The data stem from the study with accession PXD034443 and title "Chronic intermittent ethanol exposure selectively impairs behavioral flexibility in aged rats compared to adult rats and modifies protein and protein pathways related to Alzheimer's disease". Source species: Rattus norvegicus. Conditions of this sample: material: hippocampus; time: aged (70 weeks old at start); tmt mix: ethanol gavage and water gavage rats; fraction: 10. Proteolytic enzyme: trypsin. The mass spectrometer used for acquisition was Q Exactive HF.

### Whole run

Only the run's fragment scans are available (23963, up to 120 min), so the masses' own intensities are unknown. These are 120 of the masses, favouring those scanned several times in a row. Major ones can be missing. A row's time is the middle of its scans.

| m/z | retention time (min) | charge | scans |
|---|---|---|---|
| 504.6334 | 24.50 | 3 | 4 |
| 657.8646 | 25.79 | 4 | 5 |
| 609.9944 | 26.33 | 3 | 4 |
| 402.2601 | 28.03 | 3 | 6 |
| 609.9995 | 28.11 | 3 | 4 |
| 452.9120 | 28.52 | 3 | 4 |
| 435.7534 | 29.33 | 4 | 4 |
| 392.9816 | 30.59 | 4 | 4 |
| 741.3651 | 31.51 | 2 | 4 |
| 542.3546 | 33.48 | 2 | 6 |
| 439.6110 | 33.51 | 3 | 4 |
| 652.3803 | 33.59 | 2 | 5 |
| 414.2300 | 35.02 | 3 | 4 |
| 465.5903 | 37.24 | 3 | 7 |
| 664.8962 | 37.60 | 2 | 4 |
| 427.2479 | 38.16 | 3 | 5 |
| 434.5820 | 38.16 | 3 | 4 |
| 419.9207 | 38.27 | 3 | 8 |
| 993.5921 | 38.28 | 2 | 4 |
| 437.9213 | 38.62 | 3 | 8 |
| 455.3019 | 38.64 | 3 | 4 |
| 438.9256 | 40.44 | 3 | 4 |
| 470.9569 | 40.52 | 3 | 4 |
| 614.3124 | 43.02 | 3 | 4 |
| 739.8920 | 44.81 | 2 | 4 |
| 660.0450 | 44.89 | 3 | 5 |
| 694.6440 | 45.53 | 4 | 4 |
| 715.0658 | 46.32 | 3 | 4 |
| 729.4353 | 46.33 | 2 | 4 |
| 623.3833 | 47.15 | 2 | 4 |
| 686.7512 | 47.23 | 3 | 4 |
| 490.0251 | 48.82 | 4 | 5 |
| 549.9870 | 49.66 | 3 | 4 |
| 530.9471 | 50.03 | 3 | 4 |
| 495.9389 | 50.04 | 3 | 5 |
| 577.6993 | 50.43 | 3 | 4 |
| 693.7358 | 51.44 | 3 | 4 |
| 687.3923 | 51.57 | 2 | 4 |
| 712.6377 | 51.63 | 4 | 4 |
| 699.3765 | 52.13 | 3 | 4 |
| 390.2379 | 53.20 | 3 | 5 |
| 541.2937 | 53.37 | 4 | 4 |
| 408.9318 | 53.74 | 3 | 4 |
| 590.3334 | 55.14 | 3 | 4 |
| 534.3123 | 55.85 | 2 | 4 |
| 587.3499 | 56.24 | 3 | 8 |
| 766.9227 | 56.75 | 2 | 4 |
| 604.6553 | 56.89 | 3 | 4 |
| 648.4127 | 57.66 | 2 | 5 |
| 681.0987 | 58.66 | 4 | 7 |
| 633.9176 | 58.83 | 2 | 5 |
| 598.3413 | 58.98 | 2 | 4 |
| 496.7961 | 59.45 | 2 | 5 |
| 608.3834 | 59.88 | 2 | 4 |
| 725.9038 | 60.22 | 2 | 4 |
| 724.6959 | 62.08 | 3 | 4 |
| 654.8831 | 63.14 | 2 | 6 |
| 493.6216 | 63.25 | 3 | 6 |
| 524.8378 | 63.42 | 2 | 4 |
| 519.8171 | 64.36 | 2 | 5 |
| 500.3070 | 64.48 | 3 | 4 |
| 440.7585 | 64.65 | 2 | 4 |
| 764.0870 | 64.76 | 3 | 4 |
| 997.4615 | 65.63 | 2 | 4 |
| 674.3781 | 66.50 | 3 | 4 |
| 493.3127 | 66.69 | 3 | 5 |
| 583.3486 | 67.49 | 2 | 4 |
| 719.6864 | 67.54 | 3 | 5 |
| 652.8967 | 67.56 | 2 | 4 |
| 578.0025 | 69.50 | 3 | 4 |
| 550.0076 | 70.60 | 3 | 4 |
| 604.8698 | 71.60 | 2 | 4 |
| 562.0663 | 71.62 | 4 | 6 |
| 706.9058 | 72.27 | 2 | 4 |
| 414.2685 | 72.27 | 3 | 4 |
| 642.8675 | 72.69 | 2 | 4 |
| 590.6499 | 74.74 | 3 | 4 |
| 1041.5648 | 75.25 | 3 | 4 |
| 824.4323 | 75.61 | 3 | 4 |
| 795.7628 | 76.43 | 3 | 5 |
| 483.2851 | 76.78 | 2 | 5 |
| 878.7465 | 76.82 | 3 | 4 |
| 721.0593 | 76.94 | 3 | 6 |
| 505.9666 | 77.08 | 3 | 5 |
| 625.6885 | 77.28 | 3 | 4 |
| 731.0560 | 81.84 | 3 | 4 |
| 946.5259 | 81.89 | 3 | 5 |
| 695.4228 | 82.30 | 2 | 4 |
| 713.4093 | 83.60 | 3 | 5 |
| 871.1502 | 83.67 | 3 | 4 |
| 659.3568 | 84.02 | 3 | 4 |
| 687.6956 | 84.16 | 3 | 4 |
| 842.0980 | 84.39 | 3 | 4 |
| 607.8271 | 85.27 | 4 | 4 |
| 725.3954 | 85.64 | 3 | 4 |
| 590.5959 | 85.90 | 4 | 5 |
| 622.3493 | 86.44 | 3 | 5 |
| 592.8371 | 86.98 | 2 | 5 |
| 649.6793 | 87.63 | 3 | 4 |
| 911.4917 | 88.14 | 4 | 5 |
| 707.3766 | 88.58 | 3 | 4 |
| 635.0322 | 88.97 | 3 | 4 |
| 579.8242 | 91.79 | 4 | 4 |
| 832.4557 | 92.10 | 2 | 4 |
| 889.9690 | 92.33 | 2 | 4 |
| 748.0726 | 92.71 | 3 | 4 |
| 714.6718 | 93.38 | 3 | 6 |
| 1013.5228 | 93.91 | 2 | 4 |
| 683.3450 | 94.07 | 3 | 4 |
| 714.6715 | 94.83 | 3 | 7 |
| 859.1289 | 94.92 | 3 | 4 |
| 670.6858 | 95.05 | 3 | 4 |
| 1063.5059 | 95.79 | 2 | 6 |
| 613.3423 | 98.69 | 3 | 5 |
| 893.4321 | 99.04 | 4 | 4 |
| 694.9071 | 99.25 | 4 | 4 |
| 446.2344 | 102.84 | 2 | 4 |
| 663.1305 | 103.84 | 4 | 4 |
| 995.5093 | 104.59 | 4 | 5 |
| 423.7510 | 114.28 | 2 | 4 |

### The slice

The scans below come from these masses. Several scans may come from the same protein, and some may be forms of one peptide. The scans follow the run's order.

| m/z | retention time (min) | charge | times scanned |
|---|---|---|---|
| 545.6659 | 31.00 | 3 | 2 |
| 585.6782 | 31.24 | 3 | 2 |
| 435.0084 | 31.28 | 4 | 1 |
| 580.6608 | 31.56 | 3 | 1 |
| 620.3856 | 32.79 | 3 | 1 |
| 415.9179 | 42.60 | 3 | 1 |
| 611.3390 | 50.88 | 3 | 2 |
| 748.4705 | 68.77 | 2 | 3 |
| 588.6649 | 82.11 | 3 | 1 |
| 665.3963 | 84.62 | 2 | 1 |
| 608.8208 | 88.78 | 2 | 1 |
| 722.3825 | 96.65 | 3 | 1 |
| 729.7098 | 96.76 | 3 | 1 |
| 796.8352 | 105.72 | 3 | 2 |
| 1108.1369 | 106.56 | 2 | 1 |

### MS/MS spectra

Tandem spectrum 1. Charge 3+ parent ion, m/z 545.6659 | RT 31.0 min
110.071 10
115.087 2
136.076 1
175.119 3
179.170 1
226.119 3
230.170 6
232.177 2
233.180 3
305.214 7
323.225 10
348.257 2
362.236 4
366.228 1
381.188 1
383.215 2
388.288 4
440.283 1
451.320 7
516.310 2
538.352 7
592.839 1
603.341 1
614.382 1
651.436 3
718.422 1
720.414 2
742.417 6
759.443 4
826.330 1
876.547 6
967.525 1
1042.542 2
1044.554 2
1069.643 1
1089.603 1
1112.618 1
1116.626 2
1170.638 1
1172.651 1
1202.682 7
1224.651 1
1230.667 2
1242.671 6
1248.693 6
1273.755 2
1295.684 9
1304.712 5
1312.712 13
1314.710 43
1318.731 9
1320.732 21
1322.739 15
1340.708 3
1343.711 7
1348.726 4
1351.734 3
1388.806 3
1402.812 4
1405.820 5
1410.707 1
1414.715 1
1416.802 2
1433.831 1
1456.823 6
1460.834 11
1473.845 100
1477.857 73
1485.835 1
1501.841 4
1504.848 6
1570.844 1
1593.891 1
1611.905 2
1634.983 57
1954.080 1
Candidates: {"[TMTpro]-GPGSRPQISK[TMTpro]": "90%"}
Protein: Trinucleotide repeat containing adaptor 6A (Tnrc6a, A0A8I6GAR2)
Peak annotations:
305.21  whole tag
362.24  b1
451.32  y1
516.31  b3
538.35  y2
592.84  b9^2+
603.34  b4
651.44  y3
742.42  b5-NH3
759.44  b5
876.55  y5
967.53  b7-NH3
1273.76  y9
1634.98  parent

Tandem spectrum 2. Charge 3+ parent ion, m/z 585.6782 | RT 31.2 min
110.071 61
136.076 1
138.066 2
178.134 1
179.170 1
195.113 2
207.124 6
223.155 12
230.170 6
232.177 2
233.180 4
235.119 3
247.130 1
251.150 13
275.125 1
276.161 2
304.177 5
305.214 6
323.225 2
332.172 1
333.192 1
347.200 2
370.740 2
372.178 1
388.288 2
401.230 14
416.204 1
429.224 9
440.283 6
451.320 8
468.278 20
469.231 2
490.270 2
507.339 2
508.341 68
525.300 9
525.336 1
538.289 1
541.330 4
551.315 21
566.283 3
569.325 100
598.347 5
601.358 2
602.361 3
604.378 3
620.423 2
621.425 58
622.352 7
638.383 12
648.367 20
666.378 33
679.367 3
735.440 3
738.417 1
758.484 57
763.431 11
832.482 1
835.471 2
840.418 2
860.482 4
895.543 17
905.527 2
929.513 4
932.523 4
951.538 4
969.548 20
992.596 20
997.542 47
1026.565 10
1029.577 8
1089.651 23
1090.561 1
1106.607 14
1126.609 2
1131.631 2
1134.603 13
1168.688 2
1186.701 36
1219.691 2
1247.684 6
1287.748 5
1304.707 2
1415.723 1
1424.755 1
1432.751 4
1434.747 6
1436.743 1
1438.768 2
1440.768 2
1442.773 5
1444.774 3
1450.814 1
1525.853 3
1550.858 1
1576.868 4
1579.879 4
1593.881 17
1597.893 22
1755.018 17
Candidates: {"[TMTpro]-YTPPPHHLGK[TMTpro]": "99%"}
Protein: NADH dehydrogenase [ubiquinone] iron-sulfur protein 5 (rCG_31129, A6IS32)
Peak annotations:
110.07  imm. H
136.08  imm. Y
195.11  internal-PP
207.12  internal-PH-CO
223.16  internal-HL-CO
235.12  internal-PH
247.13  internal-HH-CO
251.15  internal-HL
275.13  internal-HH
305.21  whole tag
332.17  internal-PPH
372.18  internal-PHH
429.22  internal-PPPH
440.28  a1
451.32  y1
468.28  b1
469.23  internal-PPHH
490.27  b6-H2O^2+
508.34  y2
541.33  a2
551.32  b2-H2O
566.28  internal-PPPHH
569.33  b2
621.43  y3
638.38  a3
648.37  b3-H2O
666.38  b3
679.37  internal-PPPHHL
735.44  a4
758.48  y4
763.43  b4
860.48  b5
895.54  y5
969.55  a6
992.60  y6
997.54  b6
1089.65  y7
1106.61  a7
1134.60  b7
1186.70  y8
1219.69  a8
1247.68  b8
1287.75  y9
1304.71  b9
1755.02  parent

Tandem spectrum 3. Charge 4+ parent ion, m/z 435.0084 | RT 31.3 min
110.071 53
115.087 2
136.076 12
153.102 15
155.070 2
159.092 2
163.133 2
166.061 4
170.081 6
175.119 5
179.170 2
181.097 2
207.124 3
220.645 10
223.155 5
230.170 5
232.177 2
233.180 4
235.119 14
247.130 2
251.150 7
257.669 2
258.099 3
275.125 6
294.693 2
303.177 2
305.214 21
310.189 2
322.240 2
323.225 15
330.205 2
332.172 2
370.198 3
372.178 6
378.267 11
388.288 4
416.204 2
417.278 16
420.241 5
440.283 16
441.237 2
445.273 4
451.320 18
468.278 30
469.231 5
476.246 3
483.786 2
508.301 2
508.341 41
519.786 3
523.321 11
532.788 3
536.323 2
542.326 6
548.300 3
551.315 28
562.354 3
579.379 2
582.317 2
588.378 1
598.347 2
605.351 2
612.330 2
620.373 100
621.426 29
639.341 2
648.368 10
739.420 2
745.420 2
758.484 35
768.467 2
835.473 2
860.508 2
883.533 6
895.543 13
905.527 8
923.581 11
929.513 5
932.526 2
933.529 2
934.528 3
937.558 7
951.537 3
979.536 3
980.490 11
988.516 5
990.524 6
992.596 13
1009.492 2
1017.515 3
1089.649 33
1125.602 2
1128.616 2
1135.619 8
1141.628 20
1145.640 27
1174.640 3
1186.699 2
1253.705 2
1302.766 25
Against scan 2, the neutral mass is about 18.01 Da lighter. The peaks in common include scan 2's y1, y2, y3, y4, y5, y6, y7 and y8. Shifted by that mass: scan 2's b2 to 551.32, b3 to 648.37, b4 to 745.42, b6 to 979.54.
Candidates: {"[TMTpro]-YT[Dehydrated]PPPHHLGK[TMTpro]": "90%"}
Protein: NADH dehydrogenase [ubiquinone] iron-sulfur protein 5 (rCG_31129, A6IS32)
Peak annotations:
110.07  imm. H
136.08  imm. Y
153.10  internal-T[Dehydrated]P-CO
181.10  internal-T[Dehydrated]P
207.12  internal-PH-CO
223.16  internal-HL-CO
235.12  internal-PH
247.13  internal-HH-CO
251.15  internal-HL
275.13  internal-HH
305.21  whole tag
332.17  internal-PPH
372.18  internal-PHH
440.28  a1
451.32  y1
468.28  b1
469.23  internal-PPHH
508.34  y2
523.32  a2
551.32  b2
582.32  internal-PPHHL
620.37  a3
621.43  y3
639.34  internal-PPHHLG
648.37  b3
745.42  b4
758.48  y4
895.54  y5
951.54  a6
979.54  b6
992.60  y6
1089.65  y7
1186.70  y8

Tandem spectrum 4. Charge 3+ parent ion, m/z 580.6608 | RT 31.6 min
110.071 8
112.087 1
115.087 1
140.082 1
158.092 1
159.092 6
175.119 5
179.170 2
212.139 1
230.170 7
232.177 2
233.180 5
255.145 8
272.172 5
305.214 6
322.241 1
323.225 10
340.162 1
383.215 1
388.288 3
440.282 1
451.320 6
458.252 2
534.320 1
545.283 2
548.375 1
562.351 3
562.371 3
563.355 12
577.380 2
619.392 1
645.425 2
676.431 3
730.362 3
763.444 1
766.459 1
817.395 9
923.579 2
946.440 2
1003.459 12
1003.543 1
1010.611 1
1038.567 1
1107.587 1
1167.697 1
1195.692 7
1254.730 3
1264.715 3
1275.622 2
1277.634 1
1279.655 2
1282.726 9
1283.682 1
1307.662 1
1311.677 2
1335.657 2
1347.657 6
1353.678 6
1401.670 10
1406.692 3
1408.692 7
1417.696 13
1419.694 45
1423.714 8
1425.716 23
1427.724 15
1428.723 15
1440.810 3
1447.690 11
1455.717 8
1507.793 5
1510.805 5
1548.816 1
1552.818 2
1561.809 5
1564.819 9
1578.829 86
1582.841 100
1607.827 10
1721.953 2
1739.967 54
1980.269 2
Candidates: {"[TMTpro]-K[TMTpro]GESGQSWPR": "90%"}
Protein: Prostaglandin E synthase 3 (Ptges3, P83868)
Peak annotations:
112.09  imm. R-NH3
158.09  y1-NH3
159.09  imm. W
175.12  y1
255.15  y2-NH3
272.17  y2
305.21  whole tag
458.25  y3
534.32  b5^2+
545.28  y4
730.36  y6
817.40  y7
923.58  b3
946.44  y8
1003.46  y9
1010.61  b4
1167.70  a6
1195.69  b6
1254.73  a7
1264.72  b7-H2O
1282.73  b7
1548.82  b9-NH3
1739.97  parent

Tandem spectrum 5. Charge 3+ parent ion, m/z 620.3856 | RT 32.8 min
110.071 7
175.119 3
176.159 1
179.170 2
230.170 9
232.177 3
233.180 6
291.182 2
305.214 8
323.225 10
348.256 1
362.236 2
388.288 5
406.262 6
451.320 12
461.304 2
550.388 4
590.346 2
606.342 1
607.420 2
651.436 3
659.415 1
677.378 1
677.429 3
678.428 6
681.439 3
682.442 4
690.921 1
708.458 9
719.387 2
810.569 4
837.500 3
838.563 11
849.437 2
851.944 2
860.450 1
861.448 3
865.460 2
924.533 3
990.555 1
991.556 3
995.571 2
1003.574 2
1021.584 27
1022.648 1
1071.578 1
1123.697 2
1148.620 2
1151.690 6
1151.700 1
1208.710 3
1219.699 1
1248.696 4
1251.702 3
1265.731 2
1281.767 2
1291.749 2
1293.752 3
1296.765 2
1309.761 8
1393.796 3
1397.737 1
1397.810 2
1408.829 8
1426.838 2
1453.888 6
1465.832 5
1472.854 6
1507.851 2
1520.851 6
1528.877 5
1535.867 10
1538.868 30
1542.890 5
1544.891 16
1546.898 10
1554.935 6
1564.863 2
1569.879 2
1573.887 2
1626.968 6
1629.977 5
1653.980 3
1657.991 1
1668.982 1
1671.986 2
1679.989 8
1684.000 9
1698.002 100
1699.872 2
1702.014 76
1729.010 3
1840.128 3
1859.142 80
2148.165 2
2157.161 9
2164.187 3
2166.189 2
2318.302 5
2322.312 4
Candidates: {"[TMTpro]-TK[TMTpro]PSEGTVK[TMTpro]": "99%"}
Protein: Replication factor C subunit 1 (Rfc1, A6JDF1)
Peak annotations:
305.21  whole tag
406.26  b1
451.32  y1
550.39  y2
651.44  y3
708.46  y4
810.57  a2
837.50  y5
838.56  b2
924.53  y6
1003.57  y7-H2O
1021.58  y7
1022.65  b4
1123.70  a5
1151.69  b5
1208.71  b6
1281.77  a7
1291.75  b7-H2O
1309.76  b7
1408.83  b8
1453.89  y8
1859.14  parent

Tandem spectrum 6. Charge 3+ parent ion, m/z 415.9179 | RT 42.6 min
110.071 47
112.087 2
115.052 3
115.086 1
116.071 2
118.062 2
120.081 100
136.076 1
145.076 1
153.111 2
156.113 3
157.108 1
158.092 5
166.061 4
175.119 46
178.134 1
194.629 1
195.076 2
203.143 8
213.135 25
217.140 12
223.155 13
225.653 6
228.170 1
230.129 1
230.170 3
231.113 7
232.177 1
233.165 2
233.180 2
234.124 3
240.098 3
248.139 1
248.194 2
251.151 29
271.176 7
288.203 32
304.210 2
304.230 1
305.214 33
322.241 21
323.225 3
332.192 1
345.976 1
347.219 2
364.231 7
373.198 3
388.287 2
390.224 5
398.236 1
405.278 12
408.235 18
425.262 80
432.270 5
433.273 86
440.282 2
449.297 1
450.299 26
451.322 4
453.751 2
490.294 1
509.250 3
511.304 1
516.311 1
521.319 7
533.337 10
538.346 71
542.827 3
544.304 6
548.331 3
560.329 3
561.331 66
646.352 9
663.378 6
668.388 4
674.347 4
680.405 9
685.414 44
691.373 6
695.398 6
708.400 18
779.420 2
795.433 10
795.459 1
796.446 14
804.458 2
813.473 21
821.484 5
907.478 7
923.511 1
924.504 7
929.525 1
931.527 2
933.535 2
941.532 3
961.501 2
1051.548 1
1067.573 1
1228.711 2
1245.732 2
Candidates: {"[TMTpro]-QQFLHLR": "99%"}
Protein: Unconventional myosin-IXa (Myo9a, Q9Z1N3)
Peak annotations:
110.07  imm. H
112.09  imm. R-NH3
120.08  imm. F
157.11  y1-H2O
158.09  y1-NH3
175.12  y1
213.14  y3^2+
223.16  internal-LH-CO
251.15  internal-LH
271.18  y2-NH3
288.20  y2
305.21  whole tag
364.23  internal-LHL
405.28  a1
408.24  y3-NH3
425.26  y3
433.27  b1
511.30  internal-FLHL
521.32  y4-NH3
533.34  a2
538.35  y4
544.30  b2-NH3
561.33  b2
668.39  y5-NH3
680.41  a3
685.41  y5
691.37  b3-NH3
708.40  b3
796.45  y6-NH3
804.46  b4-NH3
813.47  y6
821.48  b4
1245.73  parent

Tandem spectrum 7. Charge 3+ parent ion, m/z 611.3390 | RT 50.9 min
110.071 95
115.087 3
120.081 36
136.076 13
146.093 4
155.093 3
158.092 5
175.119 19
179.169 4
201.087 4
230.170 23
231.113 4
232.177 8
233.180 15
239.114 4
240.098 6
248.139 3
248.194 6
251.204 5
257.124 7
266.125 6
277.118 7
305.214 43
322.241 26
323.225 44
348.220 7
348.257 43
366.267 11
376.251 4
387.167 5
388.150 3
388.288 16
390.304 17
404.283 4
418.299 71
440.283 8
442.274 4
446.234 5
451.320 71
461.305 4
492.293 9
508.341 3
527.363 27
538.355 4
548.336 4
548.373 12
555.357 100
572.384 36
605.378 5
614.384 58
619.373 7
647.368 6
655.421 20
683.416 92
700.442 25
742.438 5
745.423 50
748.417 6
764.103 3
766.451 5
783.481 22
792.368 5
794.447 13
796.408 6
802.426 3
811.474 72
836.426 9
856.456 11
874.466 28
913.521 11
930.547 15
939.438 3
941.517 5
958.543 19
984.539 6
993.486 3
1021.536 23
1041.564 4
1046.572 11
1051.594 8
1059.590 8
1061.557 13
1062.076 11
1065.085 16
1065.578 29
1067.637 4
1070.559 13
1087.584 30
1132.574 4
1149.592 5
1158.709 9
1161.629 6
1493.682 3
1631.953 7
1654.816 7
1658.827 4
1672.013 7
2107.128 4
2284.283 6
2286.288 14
Candidates: {"[TMTpro]-LHQQFEMYK[TMTpro]": "99%"}
Protein: Regulating synaptic membrane exocytosis protein 2 (Rims2, Q9JIS1)
Peak annotations:
110.07  imm. H
120.08  imm. F
136.08  imm. Y
257.12  internal-QQ
266.13  internal-HQ
277.12  internal-FE
305.21  whole tag
390.30  a1
418.30  b1
451.32  y1
527.36  a2
555.36  b2
614.38  y2
655.42  a3
683.42  b3
745.42  y3
783.48  a4
794.45  b4-NH3
811.47  b4
856.46  y4-H2O
874.47  y4
930.55  a5
941.52  b5-NH3
958.54  b5
1021.54  y5
1059.59  a6
1070.56  b6-NH3
1087.58  b6
1132.57  y6-NH3
1149.59  y6

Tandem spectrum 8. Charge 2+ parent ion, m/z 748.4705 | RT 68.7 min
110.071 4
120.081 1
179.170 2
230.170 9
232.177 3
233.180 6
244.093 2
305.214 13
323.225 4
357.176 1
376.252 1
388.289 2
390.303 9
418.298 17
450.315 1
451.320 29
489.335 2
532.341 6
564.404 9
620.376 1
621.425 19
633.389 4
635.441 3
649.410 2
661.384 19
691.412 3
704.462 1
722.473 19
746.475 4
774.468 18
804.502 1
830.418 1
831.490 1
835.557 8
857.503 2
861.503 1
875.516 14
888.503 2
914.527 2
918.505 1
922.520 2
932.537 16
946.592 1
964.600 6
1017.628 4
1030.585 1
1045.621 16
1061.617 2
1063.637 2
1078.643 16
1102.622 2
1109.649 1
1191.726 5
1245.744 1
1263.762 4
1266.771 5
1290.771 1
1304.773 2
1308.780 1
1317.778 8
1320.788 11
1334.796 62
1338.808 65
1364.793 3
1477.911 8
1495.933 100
Candidates: {"[TMTpro]-INELTGIK[TMTpro]": "99%"}
Protein: 26S proteasome regulatory subunit 7 (Psmc2, Q63347)
Peak annotations:
305.21  whole tag
357.18  internal-NEL
390.30  a1
418.30  b1
451.32  y1
532.34  b2
564.40  y2
621.43  y3
633.39  a3
661.38  b3
704.46  y4-H2O
722.47  y4
746.48  a4
774.47  b4
835.56  y5
857.50  b5-H2O
875.52  b5
914.53  b6-H2O
932.54  b6
946.59  y6-H2O
964.60  y6
1017.63  a7
1045.62  b7
1061.62  y7-NH3
1078.64  y7
1495.93  parent

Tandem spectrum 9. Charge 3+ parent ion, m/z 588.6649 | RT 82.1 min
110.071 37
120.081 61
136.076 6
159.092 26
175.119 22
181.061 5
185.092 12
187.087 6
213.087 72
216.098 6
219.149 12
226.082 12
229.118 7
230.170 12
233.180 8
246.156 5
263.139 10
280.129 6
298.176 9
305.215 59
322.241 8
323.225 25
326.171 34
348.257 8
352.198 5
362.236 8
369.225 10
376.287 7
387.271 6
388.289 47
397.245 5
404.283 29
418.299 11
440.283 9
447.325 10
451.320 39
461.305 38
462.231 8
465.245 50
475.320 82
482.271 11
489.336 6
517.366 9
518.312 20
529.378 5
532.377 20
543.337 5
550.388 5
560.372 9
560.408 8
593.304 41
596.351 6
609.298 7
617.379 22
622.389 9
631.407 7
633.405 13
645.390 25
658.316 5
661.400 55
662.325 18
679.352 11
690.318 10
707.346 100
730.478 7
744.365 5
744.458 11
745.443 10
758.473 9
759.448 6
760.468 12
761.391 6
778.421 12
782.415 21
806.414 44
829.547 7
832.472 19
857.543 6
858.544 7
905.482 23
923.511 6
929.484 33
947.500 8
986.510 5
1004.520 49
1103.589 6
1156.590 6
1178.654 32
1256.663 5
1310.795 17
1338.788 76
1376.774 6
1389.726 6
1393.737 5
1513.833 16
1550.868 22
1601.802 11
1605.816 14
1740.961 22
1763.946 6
Candidates: {"[TMTpro]-VAWVGDSQVMLVR": "99%"}
Protein: Protein phosphatase 1E (Ppm1e, Q80Z30)
Peak annotations:
159.09  imm. W
175.12  y1
305.22  whole tag
376.29  a1
387.27  y3
404.28  b1
447.33  a2
465.25  y8-H2O^2+
475.32  b2
518.31  y4
617.38  y5
633.41  a3
661.40  b3
745.44  y6
760.47  b4
832.47  y7
929.48  y8-H2O
947.50  y8
986.51  y9-H2O
1004.52  y9
1103.59  y10

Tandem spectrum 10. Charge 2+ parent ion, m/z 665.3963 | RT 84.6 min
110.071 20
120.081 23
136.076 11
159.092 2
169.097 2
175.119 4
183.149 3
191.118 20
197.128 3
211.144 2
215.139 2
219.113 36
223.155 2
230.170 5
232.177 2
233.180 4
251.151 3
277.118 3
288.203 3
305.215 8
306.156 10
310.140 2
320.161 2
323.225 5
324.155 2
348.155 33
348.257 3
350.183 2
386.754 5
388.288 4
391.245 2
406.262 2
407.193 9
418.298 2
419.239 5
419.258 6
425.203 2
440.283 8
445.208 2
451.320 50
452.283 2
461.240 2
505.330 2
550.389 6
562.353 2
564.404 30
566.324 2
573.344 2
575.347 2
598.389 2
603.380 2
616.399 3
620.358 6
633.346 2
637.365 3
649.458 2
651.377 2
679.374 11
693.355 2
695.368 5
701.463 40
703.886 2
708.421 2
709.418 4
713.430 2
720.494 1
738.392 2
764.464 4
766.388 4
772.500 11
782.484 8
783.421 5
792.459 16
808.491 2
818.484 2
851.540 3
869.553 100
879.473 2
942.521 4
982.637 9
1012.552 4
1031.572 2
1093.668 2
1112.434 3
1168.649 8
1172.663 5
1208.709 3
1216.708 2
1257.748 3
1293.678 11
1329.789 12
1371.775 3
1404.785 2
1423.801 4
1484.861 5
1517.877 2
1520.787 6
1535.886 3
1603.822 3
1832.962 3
Candidates: not identified

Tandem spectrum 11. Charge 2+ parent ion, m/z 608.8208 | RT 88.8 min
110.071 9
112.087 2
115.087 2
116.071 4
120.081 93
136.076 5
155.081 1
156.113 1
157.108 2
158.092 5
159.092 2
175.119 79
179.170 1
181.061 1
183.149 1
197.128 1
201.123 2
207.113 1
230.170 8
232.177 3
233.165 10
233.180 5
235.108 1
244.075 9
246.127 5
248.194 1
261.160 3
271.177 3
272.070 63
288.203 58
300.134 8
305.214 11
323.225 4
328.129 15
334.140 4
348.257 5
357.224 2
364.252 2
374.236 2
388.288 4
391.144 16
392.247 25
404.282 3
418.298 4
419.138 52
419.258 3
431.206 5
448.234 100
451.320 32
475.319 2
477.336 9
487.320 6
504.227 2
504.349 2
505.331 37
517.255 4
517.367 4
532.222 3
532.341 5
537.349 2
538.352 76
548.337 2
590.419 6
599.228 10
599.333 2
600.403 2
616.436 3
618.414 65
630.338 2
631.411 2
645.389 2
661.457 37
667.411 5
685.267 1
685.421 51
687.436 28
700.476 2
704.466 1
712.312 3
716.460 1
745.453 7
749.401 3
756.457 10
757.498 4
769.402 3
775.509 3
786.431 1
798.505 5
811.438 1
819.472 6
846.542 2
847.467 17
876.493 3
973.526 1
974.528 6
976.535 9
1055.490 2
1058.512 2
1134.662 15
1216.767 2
Candidates: {"[TMTpro]-SILC[Trioxidation]C[Carbamidomethyl]LR": "90%"}
Protein: Prostaglandin E synthase 3 (Ptges3, P83868)
Peak annotations:
112.09  imm. R-NH3
157.11  y1-H2O
158.09  y1-NH3
175.12  y1
271.18  y2-NH3
288.20  y2
305.21  whole tag
364.25  a1
392.25  b1
431.21  y3-NH3
448.23  y3
477.34  a2
487.32  b2-H2O
505.33  b2
590.42  a3
599.23  y4
600.40  b3-H2O
618.41  b3
712.31  y5
769.40  b4

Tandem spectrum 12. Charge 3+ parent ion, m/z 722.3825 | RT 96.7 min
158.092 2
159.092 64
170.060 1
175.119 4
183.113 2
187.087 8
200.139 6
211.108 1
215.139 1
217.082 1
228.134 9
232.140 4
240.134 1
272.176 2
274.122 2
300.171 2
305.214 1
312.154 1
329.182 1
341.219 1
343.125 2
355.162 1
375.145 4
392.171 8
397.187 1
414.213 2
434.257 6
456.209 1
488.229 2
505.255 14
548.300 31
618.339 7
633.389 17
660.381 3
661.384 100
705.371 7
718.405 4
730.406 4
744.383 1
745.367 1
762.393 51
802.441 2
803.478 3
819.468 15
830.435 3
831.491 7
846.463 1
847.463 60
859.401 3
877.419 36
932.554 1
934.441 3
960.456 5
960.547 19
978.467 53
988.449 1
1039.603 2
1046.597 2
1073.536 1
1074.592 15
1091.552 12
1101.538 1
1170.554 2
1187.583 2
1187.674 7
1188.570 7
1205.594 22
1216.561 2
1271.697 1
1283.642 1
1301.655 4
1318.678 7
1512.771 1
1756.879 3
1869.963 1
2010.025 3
Candidates: {"[TMTpro]-ENLWLNLTDGSILC[Carbamidomethyl]GR": "99%"}
Protein: Ubiquitin carboxyl-terminal hydrolase (Usp5, A6ILL7)
Peak annotations:
158.09  y1-NH3
159.09  imm. W
175.12  y1
200.14  internal-NL-CO
215.14  internal-LT
217.08  internal-TD
228.13  internal-NL
232.14  y2
272.18  internal-LW-CO
274.12  internal-LC[Carbamidomethyl]
300.17  internal-LW
305.21  whole tag
329.18  internal-NLT
341.22  internal-LNL
375.15  y3-NH3
392.17  y3
414.21  internal-NLW
434.26  b1
488.23  y4-NH3
505.26  y4
548.30  b2
618.34  y5
633.39  a3
661.38  b3
705.37  y6
744.38  y7-H2O
745.37  y7-NH3
762.39  y7
819.47  a4
830.44  b4-NH3
847.46  b4
859.40  y8-H2O
877.42  y8
932.55  a5
960.46  y9-H2O
960.55  b5
978.47  y9
1046.60  a6
1073.54  y10-H2O
1074.59  b6
1091.55  y10
1187.58  y11-H2O
1187.67  b7
1188.57  y11-NH3
1205.59  y11
1271.70  b8-NH3
1301.66  y12-NH3
1318.68  y12

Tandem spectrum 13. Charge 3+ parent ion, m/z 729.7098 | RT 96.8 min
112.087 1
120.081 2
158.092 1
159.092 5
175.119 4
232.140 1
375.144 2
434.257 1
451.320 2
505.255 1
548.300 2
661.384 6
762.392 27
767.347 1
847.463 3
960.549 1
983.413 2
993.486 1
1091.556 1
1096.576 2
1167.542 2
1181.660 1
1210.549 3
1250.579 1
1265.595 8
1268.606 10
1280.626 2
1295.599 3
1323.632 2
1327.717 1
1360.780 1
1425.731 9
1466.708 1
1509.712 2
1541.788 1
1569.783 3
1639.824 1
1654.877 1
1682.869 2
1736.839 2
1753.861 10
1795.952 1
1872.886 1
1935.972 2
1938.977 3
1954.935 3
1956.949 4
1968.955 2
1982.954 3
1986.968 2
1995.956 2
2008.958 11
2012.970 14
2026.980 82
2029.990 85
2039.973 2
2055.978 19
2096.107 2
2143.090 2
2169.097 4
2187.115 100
Candidates: unknown

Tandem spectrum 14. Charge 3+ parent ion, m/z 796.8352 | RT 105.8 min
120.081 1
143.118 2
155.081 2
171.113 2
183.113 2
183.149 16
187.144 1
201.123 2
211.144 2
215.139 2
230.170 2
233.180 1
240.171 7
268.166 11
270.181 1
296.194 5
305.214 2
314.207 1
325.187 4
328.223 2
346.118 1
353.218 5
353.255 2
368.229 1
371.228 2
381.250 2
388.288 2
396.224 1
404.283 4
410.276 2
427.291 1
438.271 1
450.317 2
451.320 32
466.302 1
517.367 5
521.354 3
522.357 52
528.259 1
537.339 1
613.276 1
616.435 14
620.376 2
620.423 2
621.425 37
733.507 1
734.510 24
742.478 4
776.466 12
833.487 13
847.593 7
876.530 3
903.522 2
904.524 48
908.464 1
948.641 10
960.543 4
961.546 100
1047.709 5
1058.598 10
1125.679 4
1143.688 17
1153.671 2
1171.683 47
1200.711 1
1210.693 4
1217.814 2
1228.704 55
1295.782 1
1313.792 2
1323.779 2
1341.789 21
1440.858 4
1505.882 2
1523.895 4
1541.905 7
Candidates: {"[TMTpro]-VLVC[Carbamidomethyl]GAGPIGIVTLLVAK[TMTpro]": "99%"}
Protein: Sorbitol dehydrogenase (Sord, P27867)
Peak annotations:
143.12  internal-IG-CO
155.08  internal-GP
171.11  internal-IG
183.11  internal-VT-H2O
183.15  internal-PI-CO
187.14  internal-TL-CO
201.12  internal-VT
211.14  internal-PI
215.14  internal-TL
268.17  internal-GPI
270.18  internal-GIV
296.19  internal-IVT-H2O
305.21  whole tag
314.21  internal-IVT
325.19  internal-GPIG
328.22  internal-TLL
346.12  internal-C[Carbamidomethyl]GAG
371.23  internal-GIVT
381.25  internal-PIGI
404.28  b1
427.29  internal-IVTL
451.32  y1
517.37  b2
522.36  y2
616.44  b3
621.43  y3
734.51  y4
776.47  b4
833.49  b5
847.59  y5
876.53  a6
904.52  b6
948.64  y6
961.55  b7
1047.71  y7
1058.60  b8
1143.69  a9
1153.67  b9-H2O
1171.68  b9
1200.71  a10
1210.69  b10-H2O
1217.81  y9
1228.70  b10
1313.79  a11
1323.78  b11-H2O
1341.79  b11
1440.86  b12
1523.90  b13-H2O
1541.91  b13

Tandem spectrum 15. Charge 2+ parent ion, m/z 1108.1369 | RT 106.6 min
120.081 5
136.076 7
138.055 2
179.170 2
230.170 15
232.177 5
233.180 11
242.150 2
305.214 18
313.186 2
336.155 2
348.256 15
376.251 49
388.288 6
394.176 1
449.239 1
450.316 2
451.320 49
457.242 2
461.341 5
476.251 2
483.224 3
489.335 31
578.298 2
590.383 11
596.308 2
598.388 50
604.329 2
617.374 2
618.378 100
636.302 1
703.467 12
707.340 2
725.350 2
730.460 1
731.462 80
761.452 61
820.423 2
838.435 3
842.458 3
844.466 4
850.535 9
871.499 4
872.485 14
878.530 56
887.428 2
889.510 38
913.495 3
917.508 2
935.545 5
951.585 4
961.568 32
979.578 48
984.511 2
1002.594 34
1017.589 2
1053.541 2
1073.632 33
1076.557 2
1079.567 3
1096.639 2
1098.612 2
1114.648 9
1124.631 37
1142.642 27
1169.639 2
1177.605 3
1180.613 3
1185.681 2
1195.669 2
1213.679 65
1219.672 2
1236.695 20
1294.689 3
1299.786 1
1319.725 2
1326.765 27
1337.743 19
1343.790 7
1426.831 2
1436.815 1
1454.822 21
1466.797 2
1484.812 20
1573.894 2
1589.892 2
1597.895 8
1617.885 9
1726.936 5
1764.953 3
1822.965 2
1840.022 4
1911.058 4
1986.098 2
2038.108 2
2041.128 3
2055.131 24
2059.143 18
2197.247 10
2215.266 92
Candidates: {"[TMTpro]-ALEIFTYALQYFK[TMTpro]": "99%"}
Protein: Heat shock 70 kDa protein 12A (Hspa12a, A0A8I6A691)
Peak annotations:
120.08  imm. F
136.08  imm. Y
242.15  internal-LQ
305.21  whole tag
313.19  internal-ALQ
336.16  internal-TYA
348.26  a1
376.25  b1
449.24  internal-TYAL
451.32  y1
461.34  a2
476.25  internal-YALQ
483.22  internal-FTYA
489.34  b2
590.38  a3
598.39  y2
618.38  b3
703.47  a4
731.46  b4
761.45  y3
850.54  a5
871.50  y4-H2O
872.49  y4-NH3
878.53  b5
889.51  y4
951.59  a6
961.57  b6-H2O
979.58  b6
1002.59  y5
1073.63  y6
1114.65  a7
1124.63  b7-H2O
1142.64  b7
1185.68  a8
1195.67  b8-H2O
1213.68  b8
1219.67  y7-NH3
1236.70  y7
1319.73  y8-H2O
1326.77  b9
1337.74  y8
1426.83  a10
1436.82  b10-H2O
1454.82  b10
1466.80  y9-H2O
1484.81  y9
1589.89  a11
1597.90  y10
1617.89  b11
1726.94  y11
1764.95  b12
1840.02  y12
2215.27  parent

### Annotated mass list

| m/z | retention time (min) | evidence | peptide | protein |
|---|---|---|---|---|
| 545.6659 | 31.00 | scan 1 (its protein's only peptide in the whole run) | [TMTpro]-GPGSRPQISK[TMTpro] | Tnrc6a (rests on one peptide) |
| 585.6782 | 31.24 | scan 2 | [TMTpro]-YTPPPHHLGK[TMTpro] | NADH dehydrogenase [ubiquinone] iron-sulfur protein 5 (A6IS32) |
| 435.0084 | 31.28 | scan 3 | [TMTpro]-YT[Dehydrated]PPPHHLGK[TMTpro] | NADH dehydrogenase [ubiquinone] iron-sulfur protein 5 (A6IS32) |
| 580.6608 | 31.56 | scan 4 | [TMTpro]-K[TMTpro]GESGQSWPR | Ptges3 |
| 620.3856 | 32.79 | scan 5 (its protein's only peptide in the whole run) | [TMTpro]-TK[TMTpro]PSEGTVK[TMTpro] | Rfc1 (rests on one peptide) |
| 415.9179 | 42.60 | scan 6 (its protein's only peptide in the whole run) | [TMTpro]-QQFLHLR | Myo9a (rests on one peptide) |
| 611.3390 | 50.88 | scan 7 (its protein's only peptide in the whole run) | [TMTpro]-LHQQFEMYK[TMTpro] | Rims2 (rests on one peptide) |
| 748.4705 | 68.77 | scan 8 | [TMTpro]-INELTGIK[TMTpro] | Psmc2 |
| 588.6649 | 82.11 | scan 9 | [TMTpro]-VAWVGDSQVMLVR | Ppm1e |
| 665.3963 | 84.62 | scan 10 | not assigned | - |
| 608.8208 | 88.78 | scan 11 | [TMTpro]-SILC[Trioxidation]C[Carbamidomethyl]LR | Ptges3 |
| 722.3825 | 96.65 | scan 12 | [TMTpro]-ENLWLNLTDGSILC[Carbamidomethyl]GR | Usp5 |
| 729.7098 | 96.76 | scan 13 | not assigned | - |
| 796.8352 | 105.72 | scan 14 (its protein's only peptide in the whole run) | [TMTpro]-VLVC[Carbamidomethyl]GAGPIGIVTLLVAK[TMTpro] | Sord (rests on one peptide) |
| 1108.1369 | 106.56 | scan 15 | [TMTpro]-ALEIFTYALQYFK[TMTpro] | Hspa12a |

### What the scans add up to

- Scans 4 and 11: 2 peptides of Prostaglandin E synthase 3 (Ptges3, P83868). These scans cover residues 72-88 of its 160 residues.